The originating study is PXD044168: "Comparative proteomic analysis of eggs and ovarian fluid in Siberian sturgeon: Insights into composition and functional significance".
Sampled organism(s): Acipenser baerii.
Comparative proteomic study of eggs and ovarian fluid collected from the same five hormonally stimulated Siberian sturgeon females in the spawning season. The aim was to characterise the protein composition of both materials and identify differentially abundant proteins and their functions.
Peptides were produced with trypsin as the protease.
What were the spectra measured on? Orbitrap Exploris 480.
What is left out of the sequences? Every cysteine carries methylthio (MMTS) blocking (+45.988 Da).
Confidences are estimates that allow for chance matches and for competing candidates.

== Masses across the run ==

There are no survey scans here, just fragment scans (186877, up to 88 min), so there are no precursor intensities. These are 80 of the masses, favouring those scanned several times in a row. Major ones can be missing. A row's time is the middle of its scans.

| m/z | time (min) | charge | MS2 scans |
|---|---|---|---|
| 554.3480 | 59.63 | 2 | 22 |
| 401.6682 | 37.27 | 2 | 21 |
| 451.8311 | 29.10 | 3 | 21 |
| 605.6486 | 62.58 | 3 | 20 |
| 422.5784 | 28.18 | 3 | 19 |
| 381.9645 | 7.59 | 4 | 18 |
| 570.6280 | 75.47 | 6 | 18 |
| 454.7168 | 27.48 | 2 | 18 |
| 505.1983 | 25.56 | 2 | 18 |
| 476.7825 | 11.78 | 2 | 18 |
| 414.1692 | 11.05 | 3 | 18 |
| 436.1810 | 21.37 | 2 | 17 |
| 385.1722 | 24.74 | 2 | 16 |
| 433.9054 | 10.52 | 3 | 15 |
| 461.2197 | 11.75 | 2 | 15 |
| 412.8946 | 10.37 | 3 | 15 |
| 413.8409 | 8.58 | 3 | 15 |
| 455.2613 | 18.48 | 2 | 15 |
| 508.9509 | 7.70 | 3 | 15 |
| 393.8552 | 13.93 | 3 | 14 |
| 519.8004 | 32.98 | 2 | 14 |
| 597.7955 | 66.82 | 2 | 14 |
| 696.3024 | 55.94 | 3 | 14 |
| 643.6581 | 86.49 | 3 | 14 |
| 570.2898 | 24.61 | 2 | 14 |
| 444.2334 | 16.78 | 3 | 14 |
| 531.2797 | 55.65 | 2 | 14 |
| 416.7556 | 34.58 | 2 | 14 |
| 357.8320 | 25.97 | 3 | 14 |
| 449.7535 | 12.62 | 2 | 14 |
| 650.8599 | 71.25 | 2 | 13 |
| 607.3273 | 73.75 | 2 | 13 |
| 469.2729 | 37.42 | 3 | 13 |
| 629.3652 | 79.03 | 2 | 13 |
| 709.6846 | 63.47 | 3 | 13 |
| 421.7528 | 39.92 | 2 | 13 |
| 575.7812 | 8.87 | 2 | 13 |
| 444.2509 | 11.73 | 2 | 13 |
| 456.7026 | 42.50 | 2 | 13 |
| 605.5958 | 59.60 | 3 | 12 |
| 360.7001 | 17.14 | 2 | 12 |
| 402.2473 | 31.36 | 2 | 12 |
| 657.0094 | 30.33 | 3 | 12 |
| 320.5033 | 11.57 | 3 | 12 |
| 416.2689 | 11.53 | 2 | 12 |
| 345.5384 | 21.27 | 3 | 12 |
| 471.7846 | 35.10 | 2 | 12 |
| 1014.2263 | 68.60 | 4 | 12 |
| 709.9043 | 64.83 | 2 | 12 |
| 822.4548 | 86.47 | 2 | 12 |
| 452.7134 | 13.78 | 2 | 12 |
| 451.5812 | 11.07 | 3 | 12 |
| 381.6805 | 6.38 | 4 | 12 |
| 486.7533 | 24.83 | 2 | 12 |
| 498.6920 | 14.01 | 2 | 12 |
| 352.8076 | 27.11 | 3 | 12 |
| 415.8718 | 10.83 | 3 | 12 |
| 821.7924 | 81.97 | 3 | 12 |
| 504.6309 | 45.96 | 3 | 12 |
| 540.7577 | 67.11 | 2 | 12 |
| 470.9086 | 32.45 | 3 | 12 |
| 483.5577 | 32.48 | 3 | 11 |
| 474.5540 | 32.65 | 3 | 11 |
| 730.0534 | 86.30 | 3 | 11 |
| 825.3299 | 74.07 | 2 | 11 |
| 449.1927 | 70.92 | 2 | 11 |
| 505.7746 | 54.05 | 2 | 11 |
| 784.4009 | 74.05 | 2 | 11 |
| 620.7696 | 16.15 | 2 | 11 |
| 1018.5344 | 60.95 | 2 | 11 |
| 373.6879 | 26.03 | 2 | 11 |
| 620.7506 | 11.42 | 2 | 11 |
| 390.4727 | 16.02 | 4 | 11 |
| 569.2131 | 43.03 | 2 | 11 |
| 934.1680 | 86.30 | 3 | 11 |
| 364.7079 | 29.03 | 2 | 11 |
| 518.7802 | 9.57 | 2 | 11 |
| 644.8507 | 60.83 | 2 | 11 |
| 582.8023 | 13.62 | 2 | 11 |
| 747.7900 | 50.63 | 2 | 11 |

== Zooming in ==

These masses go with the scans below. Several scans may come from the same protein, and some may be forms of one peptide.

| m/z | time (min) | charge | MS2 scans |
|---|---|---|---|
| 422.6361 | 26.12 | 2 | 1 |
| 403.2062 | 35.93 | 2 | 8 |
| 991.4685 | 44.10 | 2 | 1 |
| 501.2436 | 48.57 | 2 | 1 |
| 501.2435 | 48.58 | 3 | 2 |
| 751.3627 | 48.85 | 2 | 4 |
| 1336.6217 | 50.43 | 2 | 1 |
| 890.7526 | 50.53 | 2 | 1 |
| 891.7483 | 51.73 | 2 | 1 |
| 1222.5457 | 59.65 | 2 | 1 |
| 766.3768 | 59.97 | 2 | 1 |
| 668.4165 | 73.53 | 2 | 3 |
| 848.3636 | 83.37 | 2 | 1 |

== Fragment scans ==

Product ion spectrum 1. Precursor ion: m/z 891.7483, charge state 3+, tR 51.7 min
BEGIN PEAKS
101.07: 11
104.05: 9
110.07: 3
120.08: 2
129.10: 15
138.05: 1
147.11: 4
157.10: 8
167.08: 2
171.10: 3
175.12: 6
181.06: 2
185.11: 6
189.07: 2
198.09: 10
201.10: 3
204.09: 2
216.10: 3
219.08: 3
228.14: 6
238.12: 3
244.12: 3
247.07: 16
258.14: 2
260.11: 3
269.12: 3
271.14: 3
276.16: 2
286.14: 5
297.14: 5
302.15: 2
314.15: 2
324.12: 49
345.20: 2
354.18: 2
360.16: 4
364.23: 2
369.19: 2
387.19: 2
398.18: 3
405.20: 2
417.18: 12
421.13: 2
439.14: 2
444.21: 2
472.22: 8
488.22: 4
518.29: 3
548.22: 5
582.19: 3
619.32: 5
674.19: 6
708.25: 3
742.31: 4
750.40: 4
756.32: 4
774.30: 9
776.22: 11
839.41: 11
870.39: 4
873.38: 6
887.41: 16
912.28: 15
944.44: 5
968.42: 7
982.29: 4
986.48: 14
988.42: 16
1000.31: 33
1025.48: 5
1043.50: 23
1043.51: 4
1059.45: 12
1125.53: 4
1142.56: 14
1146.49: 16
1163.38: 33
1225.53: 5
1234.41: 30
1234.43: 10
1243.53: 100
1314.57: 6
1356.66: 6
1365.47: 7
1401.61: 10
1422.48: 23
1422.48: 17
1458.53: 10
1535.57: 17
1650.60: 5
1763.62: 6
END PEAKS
Rank 1: VKDDSN[+0.9840]NLVGVQSAPSACGYTLEEK picked at isotope +2
Estimated confidence: moderate, 65%
Close rivals: VKDDSNN[+0.9840]LVGVQSAPSACGYTLEEK picked at isotope +2, very low, 25%
From: Uncharacterized protein (AOXY_G25751, A0AAD8CS20, Acipenser oxyrinchus)
Ions assigned, taking the likeliest candidate:
101.07  immonium Q
129.10  y(1)-H2O
258.14  y(2)-H2O
276.16  y(2)
387.19  y(3)-H2O
405.20  y(3)
444.21  b(8)(2+)
518.29  y(4)
619.32  y(5)
756.32  b(7)-H2O
839.41  y(7)
870.39  b(8)-NH3
887.41  b(8)
986.48  b(9)
988.42  y(8)
1025.48  b(10)-H2O
1043.50  b(10)
1059.45  y(9)
1125.53  b(11)-NH3
1142.56  b(11)
1146.49  y(10)
1225.53  y(11)-H2O
1243.53  y(11)
1314.57  y(12)
1401.61  y(13)

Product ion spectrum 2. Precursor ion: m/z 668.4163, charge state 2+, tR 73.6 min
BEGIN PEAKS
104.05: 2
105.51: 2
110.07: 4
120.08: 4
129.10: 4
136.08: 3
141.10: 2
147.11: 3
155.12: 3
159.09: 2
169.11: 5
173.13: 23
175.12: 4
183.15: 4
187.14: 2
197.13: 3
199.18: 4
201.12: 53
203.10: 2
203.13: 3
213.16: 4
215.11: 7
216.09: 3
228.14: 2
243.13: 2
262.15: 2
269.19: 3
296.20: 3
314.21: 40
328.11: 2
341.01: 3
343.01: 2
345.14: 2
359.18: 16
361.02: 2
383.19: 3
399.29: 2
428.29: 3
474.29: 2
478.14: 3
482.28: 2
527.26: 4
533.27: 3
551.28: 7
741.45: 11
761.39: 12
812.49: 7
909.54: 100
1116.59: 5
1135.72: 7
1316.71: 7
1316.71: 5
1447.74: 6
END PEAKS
Rank 1: TVLLPAGPLDLVK
Estimated confidence: very high, 99%
From: Uncharacterized protein (AOXY_G25751, A0AAD8CS20, Acipenser oxyrinchus)
Ions assigned:
129.10  y(1)-H2O
147.11  y(1)
173.13  a(2)
201.12  b(2)
213.16  int. VL
296.20  b(3)-H2O
314.21  b(3)
474.29  y(4)
551.28  int. PAGPLD
741.45  y(7)
812.49  y(8)
909.54  y(9)
1135.72  y(11)

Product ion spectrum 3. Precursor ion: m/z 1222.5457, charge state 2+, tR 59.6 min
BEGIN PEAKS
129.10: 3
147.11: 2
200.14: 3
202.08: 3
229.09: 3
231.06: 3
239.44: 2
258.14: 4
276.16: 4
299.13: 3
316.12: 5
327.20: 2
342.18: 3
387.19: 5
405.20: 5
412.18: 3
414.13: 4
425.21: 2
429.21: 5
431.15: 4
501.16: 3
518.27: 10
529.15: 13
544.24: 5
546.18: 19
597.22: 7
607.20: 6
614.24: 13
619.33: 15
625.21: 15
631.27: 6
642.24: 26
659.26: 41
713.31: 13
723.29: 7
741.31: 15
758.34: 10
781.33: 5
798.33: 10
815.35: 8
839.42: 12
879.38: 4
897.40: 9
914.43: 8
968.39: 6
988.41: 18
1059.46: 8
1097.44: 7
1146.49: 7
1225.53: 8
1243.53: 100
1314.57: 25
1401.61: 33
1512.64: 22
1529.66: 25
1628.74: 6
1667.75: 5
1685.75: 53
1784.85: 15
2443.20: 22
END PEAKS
Rank 1: DDSNNLVGVQSAPSACGYTLEEK picked at isotope +1
Estimated confidence: very high, 99%
From: Uncharacterized protein (AOXY_G25751, A0AAD8CS20, Acipenser oxyrinchus)
Ions assigned:
129.10  y(1)-H2O
147.11  y(1)
202.08  int. SN
229.09  int. NN
231.06  b(2)
258.14  y(2)-H2O
276.16  y(2)
316.12  int. SNN
327.20  int. NLV
342.18  int. NNL
387.19  y(3)-H2O
405.20  y(3)
414.13  b(4)-H2O
429.21  int. SNNL
529.15  b(5)-NH3
546.18  b(5)
619.33  y(5)
625.21  int. PSACGY
631.27  a(6)
642.24  b(6)-NH3
659.26  b(6)
741.31  b(7)-NH3
758.34  b(7)
798.33  b(8)-NH3
815.35  b(8)
839.42  y(7)
897.40  b(9)-NH3
914.43  b(9)
988.41  y(8)
1059.46  y(9)
1146.49  y(10)
1225.53  y(11)-H2O
1243.53  y(11)
1314.57  y(12)
1401.61  y(13)
1512.64  y(14)-NH3
1529.66  y(14)
1628.74  y(15)
1667.75  y(16)-H2O
1685.75  y(16)

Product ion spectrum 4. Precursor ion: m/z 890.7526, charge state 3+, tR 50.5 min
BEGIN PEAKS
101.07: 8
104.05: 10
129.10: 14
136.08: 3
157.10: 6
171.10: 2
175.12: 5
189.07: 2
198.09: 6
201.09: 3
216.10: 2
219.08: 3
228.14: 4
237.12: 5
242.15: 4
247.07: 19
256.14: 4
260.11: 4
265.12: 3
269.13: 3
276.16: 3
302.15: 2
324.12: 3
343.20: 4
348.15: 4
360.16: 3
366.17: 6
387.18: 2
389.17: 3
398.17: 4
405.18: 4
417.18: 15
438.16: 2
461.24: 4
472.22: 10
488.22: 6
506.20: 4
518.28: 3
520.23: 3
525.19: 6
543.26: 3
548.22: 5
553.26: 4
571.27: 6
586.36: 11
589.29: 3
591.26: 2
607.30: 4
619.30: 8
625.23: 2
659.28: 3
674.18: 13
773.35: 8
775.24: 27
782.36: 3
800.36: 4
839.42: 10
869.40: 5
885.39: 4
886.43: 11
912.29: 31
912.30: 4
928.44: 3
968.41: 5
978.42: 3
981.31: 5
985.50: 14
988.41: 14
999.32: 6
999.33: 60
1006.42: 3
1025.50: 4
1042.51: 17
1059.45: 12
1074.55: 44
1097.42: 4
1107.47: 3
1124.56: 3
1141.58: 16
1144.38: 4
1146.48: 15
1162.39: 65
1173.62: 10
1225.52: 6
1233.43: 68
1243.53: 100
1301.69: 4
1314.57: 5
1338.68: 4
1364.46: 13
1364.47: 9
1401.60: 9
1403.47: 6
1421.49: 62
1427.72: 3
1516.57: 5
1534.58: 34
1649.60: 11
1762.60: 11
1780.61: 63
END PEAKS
Rank 1: VKDDSNNLVGVQSAPSACGYTLEEK
Estimated confidence: very high, 99%
From: Uncharacterized protein (AOXY_G25751, A0AAD8CS20, Acipenser oxyrinchus)
Ions assigned:
101.07  immonium Q
129.10  y(1)-H2O
136.08  immonium Y
276.16  y(2)
343.20  b(3)
387.18  y(3)-H2O
518.28  y(4)
773.35  b(7)
839.42  y(7)
869.40  b(8)-NH3
886.43  b(8)
985.50  b(9)
988.41  y(8)
1025.50  b(10)-NH3
1042.51  b(10)
1059.45  y(9)
1124.56  b(11)-NH3
1141.58  b(11)
1146.48  y(10)
1225.52  y(11)-H2O
1243.53  y(11)
1314.57  y(12)
1338.68  b(13)-H2O
1401.60  y(13)
1427.72  b(14)
Probable second peptide in the scan: MDIGMAYSHTCSNCR/2 at m/z 890.82, with y(1) 175.12, b(2) 247.07, y(2) 324.12, b(3) 360.16, b(4) 417.18, y(3) 438.16, y(4) 525.19, b(5) 548.22, y(5) 674.18, y(6) 775.24, y(7) 912.30, y(8) 999.33, y(9) 1162.39, y(10) 1233.43, y(11) 1364.47, y(12) 1421.49, y(13) 1534.58, y(14) 1649.60

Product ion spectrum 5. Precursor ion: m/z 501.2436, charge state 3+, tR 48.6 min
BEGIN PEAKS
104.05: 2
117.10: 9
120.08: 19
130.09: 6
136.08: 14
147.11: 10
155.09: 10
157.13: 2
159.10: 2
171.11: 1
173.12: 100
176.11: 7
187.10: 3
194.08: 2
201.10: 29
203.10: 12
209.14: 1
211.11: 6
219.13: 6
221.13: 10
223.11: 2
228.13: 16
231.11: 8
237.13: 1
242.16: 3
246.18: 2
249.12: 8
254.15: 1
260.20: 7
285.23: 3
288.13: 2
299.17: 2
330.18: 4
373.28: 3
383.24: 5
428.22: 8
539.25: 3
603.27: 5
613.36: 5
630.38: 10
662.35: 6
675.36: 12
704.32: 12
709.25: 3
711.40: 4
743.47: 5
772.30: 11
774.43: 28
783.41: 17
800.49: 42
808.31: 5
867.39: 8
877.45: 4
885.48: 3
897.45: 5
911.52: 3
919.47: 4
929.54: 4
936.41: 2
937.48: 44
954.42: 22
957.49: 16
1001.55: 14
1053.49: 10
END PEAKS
Rank 1: TVFTVSYTACHVK
Estimated confidence: high, 95%
From: Uncharacterized protein (AOXY_G25751, A0AAD8CS20, Acipenser oxyrinchus)
Ions assigned:
120.08  immonium F
130.09  y(1)-NH3
136.08  immonium Y
147.11  y(1)
246.18  y(2)
330.18  b(3)-H2O
383.24  y(3)
603.27  y(5)
704.32  y(6)
867.39  y(7)
936.41  y(8)-H2O
954.42  y(8)
1053.49  y(9)

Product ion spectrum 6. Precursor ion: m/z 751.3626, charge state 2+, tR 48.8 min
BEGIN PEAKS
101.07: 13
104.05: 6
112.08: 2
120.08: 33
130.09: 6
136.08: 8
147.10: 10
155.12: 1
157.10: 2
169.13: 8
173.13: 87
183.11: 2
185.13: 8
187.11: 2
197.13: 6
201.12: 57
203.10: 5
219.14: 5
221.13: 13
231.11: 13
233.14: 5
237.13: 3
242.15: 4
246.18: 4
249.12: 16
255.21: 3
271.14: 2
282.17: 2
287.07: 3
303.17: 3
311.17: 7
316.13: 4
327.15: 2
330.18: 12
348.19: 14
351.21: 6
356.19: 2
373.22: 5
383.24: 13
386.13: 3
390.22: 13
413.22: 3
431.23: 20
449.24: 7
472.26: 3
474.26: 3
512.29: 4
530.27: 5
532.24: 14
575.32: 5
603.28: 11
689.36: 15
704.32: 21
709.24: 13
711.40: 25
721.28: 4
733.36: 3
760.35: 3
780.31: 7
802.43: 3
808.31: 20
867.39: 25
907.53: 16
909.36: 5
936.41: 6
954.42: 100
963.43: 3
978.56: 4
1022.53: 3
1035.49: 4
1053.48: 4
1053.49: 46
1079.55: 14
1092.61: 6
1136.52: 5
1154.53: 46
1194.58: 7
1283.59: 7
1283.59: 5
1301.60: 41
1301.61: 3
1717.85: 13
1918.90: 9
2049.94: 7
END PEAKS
The same neutral mass as scan 5, at another charge and at about the same time. Shared peaks include scan 5's y(2), y(3), y(5), y(6), y(7), y(8) and y(9).
Rank 1: TVFTVSYTACHVK
Estimated confidence: very high, 99%
From: Uncharacterized protein (AOXY_G25751, A0AAD8CS20, Acipenser oxyrinchus)
Ions assigned:
120.08  immonium F
130.09  y(1)-NH3
136.08  immonium Y
173.13  a(2)
183.11  b(2)-H2O
187.11  int. VS
201.12  b(2)
221.13  int. FT-CO
231.11  int. FT-H2O
237.13  int. HV
246.18  y(2)
249.12  int. FT
330.18  b(3)-H2O
348.19  b(3)
383.24  y(3)
386.13  int. CHV
431.23  b(4)-H2O
449.24  b(4)
532.24  y(4)
603.28  y(5)
704.32  y(6)
867.39  y(7)
936.41  y(8)-H2O
954.42  y(8)
1053.49  y(9)
1136.52  y(10)-H2O
1154.53  y(10)
1283.59  y(11)-H2O
1301.60  y(11)

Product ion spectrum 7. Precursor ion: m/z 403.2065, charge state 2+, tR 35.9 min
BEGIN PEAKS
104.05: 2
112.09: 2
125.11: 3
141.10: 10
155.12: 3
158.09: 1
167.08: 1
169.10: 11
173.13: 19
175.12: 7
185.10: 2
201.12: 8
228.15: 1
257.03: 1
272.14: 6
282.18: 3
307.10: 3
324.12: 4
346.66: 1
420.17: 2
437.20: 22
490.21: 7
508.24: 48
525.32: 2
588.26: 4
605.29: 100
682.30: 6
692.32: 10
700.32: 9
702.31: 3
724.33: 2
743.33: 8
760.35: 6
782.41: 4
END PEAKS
Rank 1: LSPALCR
Estimated confidence: very high, 99%
From: Uncharacterized protein (AOXY_G25751, A0AAD8CS20, Acipenser oxyrinchus)
Ions assigned:
112.09  immonium R-NH3
141.10  int. PA-CO
158.09  y(1)-NH3
169.10  int. PA
173.13  a(2)
175.12  y(1)
201.12  b(2)
282.18  int. PAL
324.12  y(2)
346.66  y(6)(2+)
420.17  y(3)-NH3
437.20  y(3)
508.24  y(4)
588.26  y(5)-NH3
605.29  y(5)
692.32  y(6)

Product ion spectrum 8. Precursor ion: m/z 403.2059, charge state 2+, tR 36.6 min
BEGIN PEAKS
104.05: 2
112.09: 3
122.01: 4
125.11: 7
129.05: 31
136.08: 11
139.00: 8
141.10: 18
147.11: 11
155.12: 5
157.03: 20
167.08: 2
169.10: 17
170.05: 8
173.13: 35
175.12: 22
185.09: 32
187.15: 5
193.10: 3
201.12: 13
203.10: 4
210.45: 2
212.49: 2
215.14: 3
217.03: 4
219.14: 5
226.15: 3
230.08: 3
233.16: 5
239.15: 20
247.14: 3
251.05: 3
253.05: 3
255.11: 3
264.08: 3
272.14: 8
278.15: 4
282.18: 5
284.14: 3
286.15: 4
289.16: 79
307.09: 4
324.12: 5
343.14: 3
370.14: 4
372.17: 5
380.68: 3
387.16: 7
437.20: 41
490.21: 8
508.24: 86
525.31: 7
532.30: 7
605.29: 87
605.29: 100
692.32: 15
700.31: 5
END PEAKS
Same precursor as scan 7. Recurring here: scan 7's b(2), y(1), y(2), y(3), y(4), y(5) and y(6).
Rank 1: LSPALCR
Estimated confidence: very high, 99%
From: Uncharacterized protein (AOXY_G25751, A0AAD8CS20, Acipenser oxyrinchus)
Ions assigned:
112.09  immonium R-NH3
173.13  a(2)
175.12  y(1)
201.12  b(2)
282.18  int. PAL
307.09  y(2)-NH3
324.12  y(2)
437.20  y(3)
508.24  y(4)
605.29  y(5)
692.32  y(6)

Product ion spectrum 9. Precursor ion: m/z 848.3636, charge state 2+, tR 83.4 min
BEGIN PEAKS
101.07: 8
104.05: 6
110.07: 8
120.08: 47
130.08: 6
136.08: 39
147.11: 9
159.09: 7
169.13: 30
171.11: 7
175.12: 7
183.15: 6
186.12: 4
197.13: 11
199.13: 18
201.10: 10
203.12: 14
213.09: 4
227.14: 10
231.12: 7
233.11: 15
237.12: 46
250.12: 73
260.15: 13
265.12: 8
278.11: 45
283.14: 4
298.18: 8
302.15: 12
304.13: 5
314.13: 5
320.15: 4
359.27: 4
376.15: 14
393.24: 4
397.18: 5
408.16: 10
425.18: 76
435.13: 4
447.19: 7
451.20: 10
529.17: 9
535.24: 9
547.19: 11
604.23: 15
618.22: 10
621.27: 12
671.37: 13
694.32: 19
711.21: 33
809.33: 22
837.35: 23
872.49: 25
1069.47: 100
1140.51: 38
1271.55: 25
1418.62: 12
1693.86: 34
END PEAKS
Rank 1: NYFMAPYDACDVLK
Estimated confidence: very high, 99%
From: Uncharacterized protein (AOXY_G25751, A0AAD8CS20, Acipenser oxyrinchus)
Ions assigned:
104.05  immonium M
120.08  immonium F
136.08  immonium Y
147.11  y(1)
250.12  a(2)
278.11  b(2)
359.27  y(3)
376.15  int. PYD
408.16  b(3)-NH3
425.18  b(3)
435.13  int. ACDV
447.19  int. APYD
535.24  y(9)(2+)
694.32  y(6)
711.21  int. PYDACD
1069.47  y(9)
1140.51  y(10)
1271.55  y(11)
1418.62  y(12)

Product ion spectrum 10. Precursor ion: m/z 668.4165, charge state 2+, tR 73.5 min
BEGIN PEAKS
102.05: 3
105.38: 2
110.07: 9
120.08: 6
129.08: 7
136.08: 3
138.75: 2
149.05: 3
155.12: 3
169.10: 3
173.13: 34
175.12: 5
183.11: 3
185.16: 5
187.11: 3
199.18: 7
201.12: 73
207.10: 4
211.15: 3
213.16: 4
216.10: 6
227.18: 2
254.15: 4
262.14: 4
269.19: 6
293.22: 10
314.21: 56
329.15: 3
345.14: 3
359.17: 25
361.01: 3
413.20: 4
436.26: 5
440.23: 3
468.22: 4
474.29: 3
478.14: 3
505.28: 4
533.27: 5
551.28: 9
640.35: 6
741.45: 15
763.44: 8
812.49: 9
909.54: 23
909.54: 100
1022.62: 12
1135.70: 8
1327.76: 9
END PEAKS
The same precursor as scan 2 and at about the same time. The peaks in common include that scan's b(2), b(3), y(4), y(7), y(8), y(9) and y(11).
Rank 1: TVLLPAGPLDLVK
Estimated confidence: very high, 99%
From: Uncharacterized protein (AOXY_G25751, A0AAD8CS20, Acipenser oxyrinchus)
Ions assigned:
169.10  int. PA
173.13  a(2)
183.11  b(2)-H2O
185.16  int. VL-CO
201.12  b(2)
211.15  int. LP
213.16  int. VL
314.21  b(3)
436.26  int. PAGPL
474.29  y(4)
551.28  int. PAGPLD
741.45  y(7)
812.49  y(8)
909.54  y(9)
1022.62  y(10)
1135.70  y(11)

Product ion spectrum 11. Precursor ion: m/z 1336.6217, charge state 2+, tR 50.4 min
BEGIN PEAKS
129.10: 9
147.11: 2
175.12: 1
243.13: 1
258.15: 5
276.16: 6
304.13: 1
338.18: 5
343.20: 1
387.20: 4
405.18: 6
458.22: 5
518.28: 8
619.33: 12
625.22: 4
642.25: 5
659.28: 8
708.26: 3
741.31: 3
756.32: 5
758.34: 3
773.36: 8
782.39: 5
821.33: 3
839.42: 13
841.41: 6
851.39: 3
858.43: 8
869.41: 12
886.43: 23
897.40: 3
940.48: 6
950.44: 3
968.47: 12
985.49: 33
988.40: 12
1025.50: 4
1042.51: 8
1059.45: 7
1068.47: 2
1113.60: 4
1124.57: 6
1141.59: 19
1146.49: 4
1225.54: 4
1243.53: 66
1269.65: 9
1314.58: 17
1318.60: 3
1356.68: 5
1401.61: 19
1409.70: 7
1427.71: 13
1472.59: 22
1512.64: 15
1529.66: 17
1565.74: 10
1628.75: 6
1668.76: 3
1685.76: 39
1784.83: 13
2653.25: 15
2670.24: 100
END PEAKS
Rank 1: VKDDSNNLVGVQSAPSACGYTLEEK picked at isotope +2
Estimated confidence: very high, 99%
From: Uncharacterized protein (AOXY_G25751, A0AAD8CS20, Acipenser oxyrinchus)
Ions assigned:
129.10  y(1)-H2O
147.11  y(1)
243.13  int. LE
258.15  y(2)-H2O
276.16  y(2)
343.20  b(3)
458.22  b(4)
518.28  y(4)
619.33  y(5)
756.32  b(7)-NH3
782.39  y(6)
839.42  y(7)
858.43  a(8)
869.41  b(8)-NH3
886.43  b(8)
968.47  b(9)-NH3
985.49  b(9)
988.40  y(8)
1025.50  b(10)-NH3
1042.51  b(10)
1059.45  y(9)
1068.47  b(21)-NH3(2+)
1124.57  b(11)-NH3
1141.59  b(11)
1146.49  y(10)
1225.54  y(11)-H2O
1243.53  y(11)
1269.65  b(12)
1314.58  y(12)
1356.68  b(13)
1401.61  y(13)
1409.70  b(14)-H2O
1427.71  b(14)
1512.64  y(14)-NH3
1529.66  y(14)
1628.75  y(15)
1685.76  y(16)
1784.83  y(17)
2670.24  p

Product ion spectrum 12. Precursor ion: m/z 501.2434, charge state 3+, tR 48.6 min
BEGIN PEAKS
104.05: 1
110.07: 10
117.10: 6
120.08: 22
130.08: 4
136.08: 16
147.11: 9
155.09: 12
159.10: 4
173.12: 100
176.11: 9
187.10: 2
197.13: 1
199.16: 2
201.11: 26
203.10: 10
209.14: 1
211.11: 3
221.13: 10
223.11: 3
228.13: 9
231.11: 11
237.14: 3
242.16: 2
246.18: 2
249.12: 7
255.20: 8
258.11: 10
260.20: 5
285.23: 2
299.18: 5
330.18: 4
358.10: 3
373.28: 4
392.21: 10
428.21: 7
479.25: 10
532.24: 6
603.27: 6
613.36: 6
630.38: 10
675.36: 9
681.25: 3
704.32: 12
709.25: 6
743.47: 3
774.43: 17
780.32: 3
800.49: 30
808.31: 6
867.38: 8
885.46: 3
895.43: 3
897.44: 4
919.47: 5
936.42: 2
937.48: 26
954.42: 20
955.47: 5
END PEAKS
Same precursor as scan 5 and at about the same time. The peaks in common include that scan's y(1), y(2), y(5), y(6), y(7) and y(8).
Rank 1: TVFTVSYTACHVK
Estimated confidence: high, 95%
From: Uncharacterized protein (AOXY_G25751, A0AAD8CS20, Acipenser oxyrinchus)
Ions assigned:
120.08  immonium F
136.08  immonium Y
147.11  y(1)
246.18  y(2)
258.11  y(4)-NH3(2+)
330.18  b(3)-H2O
358.10  int. ACH
532.24  y(4)
603.27  y(5)
704.32  y(6)
867.38  y(7)
954.42  y(8)

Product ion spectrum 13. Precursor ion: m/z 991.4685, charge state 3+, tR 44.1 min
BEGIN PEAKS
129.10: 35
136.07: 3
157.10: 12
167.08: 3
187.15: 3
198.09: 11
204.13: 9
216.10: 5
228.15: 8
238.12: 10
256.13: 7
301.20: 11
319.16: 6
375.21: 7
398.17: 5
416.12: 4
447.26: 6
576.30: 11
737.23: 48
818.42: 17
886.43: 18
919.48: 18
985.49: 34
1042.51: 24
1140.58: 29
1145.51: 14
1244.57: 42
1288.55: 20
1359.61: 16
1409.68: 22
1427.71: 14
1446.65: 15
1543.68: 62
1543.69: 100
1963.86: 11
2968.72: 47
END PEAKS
Rank 1: VKDDSNNLVGVQSAPSACGYTLEEKDGK picked at isotope +2
Estimated confidence: high, 90%
From: Uncharacterized protein (AOXY_G25751, A0AAD8CS20, Acipenser oxyrinchus)
Ions assigned:
129.10  y(1)-H2O
136.07  immonium Y
204.13  y(2)
238.12  int. SAP-H2O
256.13  int. SAP
319.16  y(3)
447.26  y(4)
576.30  y(5)
818.42  y(7)
886.43  b(8)
919.48  y(8)
985.49  b(9)
1042.51  b(10)
1288.55  y(11)
1359.61  y(12)
1409.68  b(14)-H2O
1427.71  b(14)
1543.68  y(14)

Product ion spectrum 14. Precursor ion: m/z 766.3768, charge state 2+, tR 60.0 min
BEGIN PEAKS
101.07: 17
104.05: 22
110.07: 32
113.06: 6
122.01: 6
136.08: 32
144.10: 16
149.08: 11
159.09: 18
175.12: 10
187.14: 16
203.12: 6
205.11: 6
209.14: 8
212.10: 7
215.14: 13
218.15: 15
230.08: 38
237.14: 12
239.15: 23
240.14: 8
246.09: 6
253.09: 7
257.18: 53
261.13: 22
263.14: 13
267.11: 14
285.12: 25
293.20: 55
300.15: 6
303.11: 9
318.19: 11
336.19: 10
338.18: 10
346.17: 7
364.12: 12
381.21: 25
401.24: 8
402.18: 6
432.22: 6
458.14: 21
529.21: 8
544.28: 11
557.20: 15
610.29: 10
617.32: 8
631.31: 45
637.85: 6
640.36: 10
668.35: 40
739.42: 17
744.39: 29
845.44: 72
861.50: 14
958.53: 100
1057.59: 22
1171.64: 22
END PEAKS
Rank 1: GDGMNVLTISYYAK
Estimated confidence: very high, 99%
From: Uncharacterized protein (AOXY_G25751, A0AAD8CS20, Acipenser oxyrinchus)
Ions assigned:
104.05  immonium M
136.08  immonium Y
215.14  int. LT
218.15  y(2)
230.08  b(3)
246.09  int. MN
303.11  int. GMN
402.18  int. GMNV
458.14  b(5)-NH3
544.28  y(4)
557.20  b(6)-NH3
631.31  y(5)
744.39  y(6)
845.44  y(7)
958.53  y(8)
1057.59  y(9)
1171.64  y(10)

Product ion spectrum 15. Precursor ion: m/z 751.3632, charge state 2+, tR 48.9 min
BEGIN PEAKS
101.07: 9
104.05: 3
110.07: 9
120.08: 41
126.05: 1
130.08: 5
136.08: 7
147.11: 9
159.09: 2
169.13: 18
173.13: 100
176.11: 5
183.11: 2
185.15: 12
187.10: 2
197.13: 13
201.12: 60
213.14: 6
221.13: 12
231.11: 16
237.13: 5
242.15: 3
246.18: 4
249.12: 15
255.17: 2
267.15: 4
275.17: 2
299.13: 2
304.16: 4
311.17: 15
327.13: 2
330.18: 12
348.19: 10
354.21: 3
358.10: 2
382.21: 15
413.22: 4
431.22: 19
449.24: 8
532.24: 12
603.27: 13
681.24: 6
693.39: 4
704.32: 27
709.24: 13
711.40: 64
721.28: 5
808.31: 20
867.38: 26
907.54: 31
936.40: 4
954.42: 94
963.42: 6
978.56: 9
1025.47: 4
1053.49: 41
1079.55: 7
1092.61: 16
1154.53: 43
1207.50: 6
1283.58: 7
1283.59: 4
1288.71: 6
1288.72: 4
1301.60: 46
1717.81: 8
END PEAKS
Same precursor as scan 6 and at about the same time. Shared peaks include that scan's y(4), y(5), y(6), y(7), y(8), y(9), y(10) and y(11).
Rank 1: TVFTVSYTACHVK
Estimated confidence: very high, 99%
From: Uncharacterized protein (AOXY_G25751, A0AAD8CS20, Acipenser oxyrinchus)
Ions assigned:
110.07  immonium H
120.08  immonium F
136.08  immonium Y
173.13  a(2)
183.11  b(2)-H2O
201.12  b(2)
221.13  int. FT-CO
231.11  int. FT-H2O
237.13  int. HV
246.18  y(2)
249.12  int. FT
330.18  b(3)-H2O
348.19  b(3)
358.10  int. ACH
431.22  b(4)-H2O
449.24  b(4)
532.24  y(4)
603.27  y(5)
704.32  y(6)
867.38  y(7)
936.40  y(8)-H2O
954.42  y(8)
1053.49  y(9)
1154.53  y(10)
1283.59  y(11)-H2O
1301.60  y(11)

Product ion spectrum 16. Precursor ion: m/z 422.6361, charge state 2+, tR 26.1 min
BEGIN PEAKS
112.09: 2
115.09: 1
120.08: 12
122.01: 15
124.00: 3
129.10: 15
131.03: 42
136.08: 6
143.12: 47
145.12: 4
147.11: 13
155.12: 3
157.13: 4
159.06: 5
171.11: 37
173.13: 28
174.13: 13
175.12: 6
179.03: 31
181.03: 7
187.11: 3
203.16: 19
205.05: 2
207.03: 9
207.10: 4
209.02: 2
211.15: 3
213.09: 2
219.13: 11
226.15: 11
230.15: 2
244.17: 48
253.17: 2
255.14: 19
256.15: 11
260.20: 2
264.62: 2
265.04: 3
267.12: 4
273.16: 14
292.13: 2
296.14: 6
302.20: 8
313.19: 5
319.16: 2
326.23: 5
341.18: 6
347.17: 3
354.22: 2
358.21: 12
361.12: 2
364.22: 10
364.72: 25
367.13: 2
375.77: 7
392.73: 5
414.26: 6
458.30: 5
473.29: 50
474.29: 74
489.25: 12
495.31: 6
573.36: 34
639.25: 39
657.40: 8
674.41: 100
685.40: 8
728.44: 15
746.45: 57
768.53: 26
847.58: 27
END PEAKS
Rank 1: GCCMNPK
Estimated confidence: high, 90%
From: Uncharacterized protein (AOXY_G25751, A0AAD8CS20, Acipenser oxyrinchus)
Ions assigned:
129.10  y(1)-H2O
147.11  y(1)
179.03  a(2)
207.03  b(2)
226.15  y(2)-H2O
244.17  y(2)
341.18  y(3)-NH3
358.21  y(3)
489.25  y(4)

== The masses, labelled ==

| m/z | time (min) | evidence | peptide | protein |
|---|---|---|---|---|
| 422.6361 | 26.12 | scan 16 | GCCMNPK | Uncharacterized protein (A0AAD8CS20) |
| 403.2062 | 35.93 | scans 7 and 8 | LSPALCR | Uncharacterized protein (A0AAD8CS20) |
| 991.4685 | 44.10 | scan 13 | VKDDSNNLVGVQSAPSACGYTLEEKDGK picked at isotope +2 | Uncharacterized protein (A0AAD8CS20) |
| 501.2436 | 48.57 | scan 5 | TVFTVSYTACHVK | Uncharacterized protein (A0AAD8CS20) |
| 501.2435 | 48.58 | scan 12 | TVFTVSYTACHVK | Uncharacterized protein (A0AAD8CS20) |
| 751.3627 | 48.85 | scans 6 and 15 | TVFTVSYTACHVK | Uncharacterized protein (A0AAD8CS20) |
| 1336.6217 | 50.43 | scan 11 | VKDDSNNLVGVQSAPSACGYTLEEK picked at isotope +2 | Uncharacterized protein (A0AAD8CS20) |
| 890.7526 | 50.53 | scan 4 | VKDDSNNLVGVQSAPSACGYTLEEK | Uncharacterized protein (A0AAD8CS20) |
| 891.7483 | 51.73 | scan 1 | VKDDSN[+0.9840]NLVGVQSAPSACGYTLEEK picked at isotope +2 (uncertain) | Uncharacterized protein (A0AAD8CS20) |
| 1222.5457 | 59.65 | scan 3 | DDSNNLVGVQSAPSACGYTLEEK picked at isotope +1 | Uncharacterized protein (A0AAD8CS20) |
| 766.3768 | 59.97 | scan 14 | GDGMNVLTISYYAK | Uncharacterized protein (A0AAD8CS20) |
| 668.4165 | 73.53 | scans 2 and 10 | TVLLPAGPLDLVK | Uncharacterized protein (A0AAD8CS20) |
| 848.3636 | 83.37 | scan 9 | NYFMAPYDACDVLK | Uncharacterized protein (A0AAD8CS20) |

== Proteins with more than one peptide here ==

- Scans 1, 2, 3, 4, 5, 6, 7, 8, 9, 10, 11, 12, 13, 14, 15 and 16: 9 peptides of Uncharacterized protein (AOXY_G25751, A0AAD8CS20, Acipenser oxyrinchus). These scans cover residues 290-303, 391-404, 464-517, 571-577 and 580-586 of its 888 residues.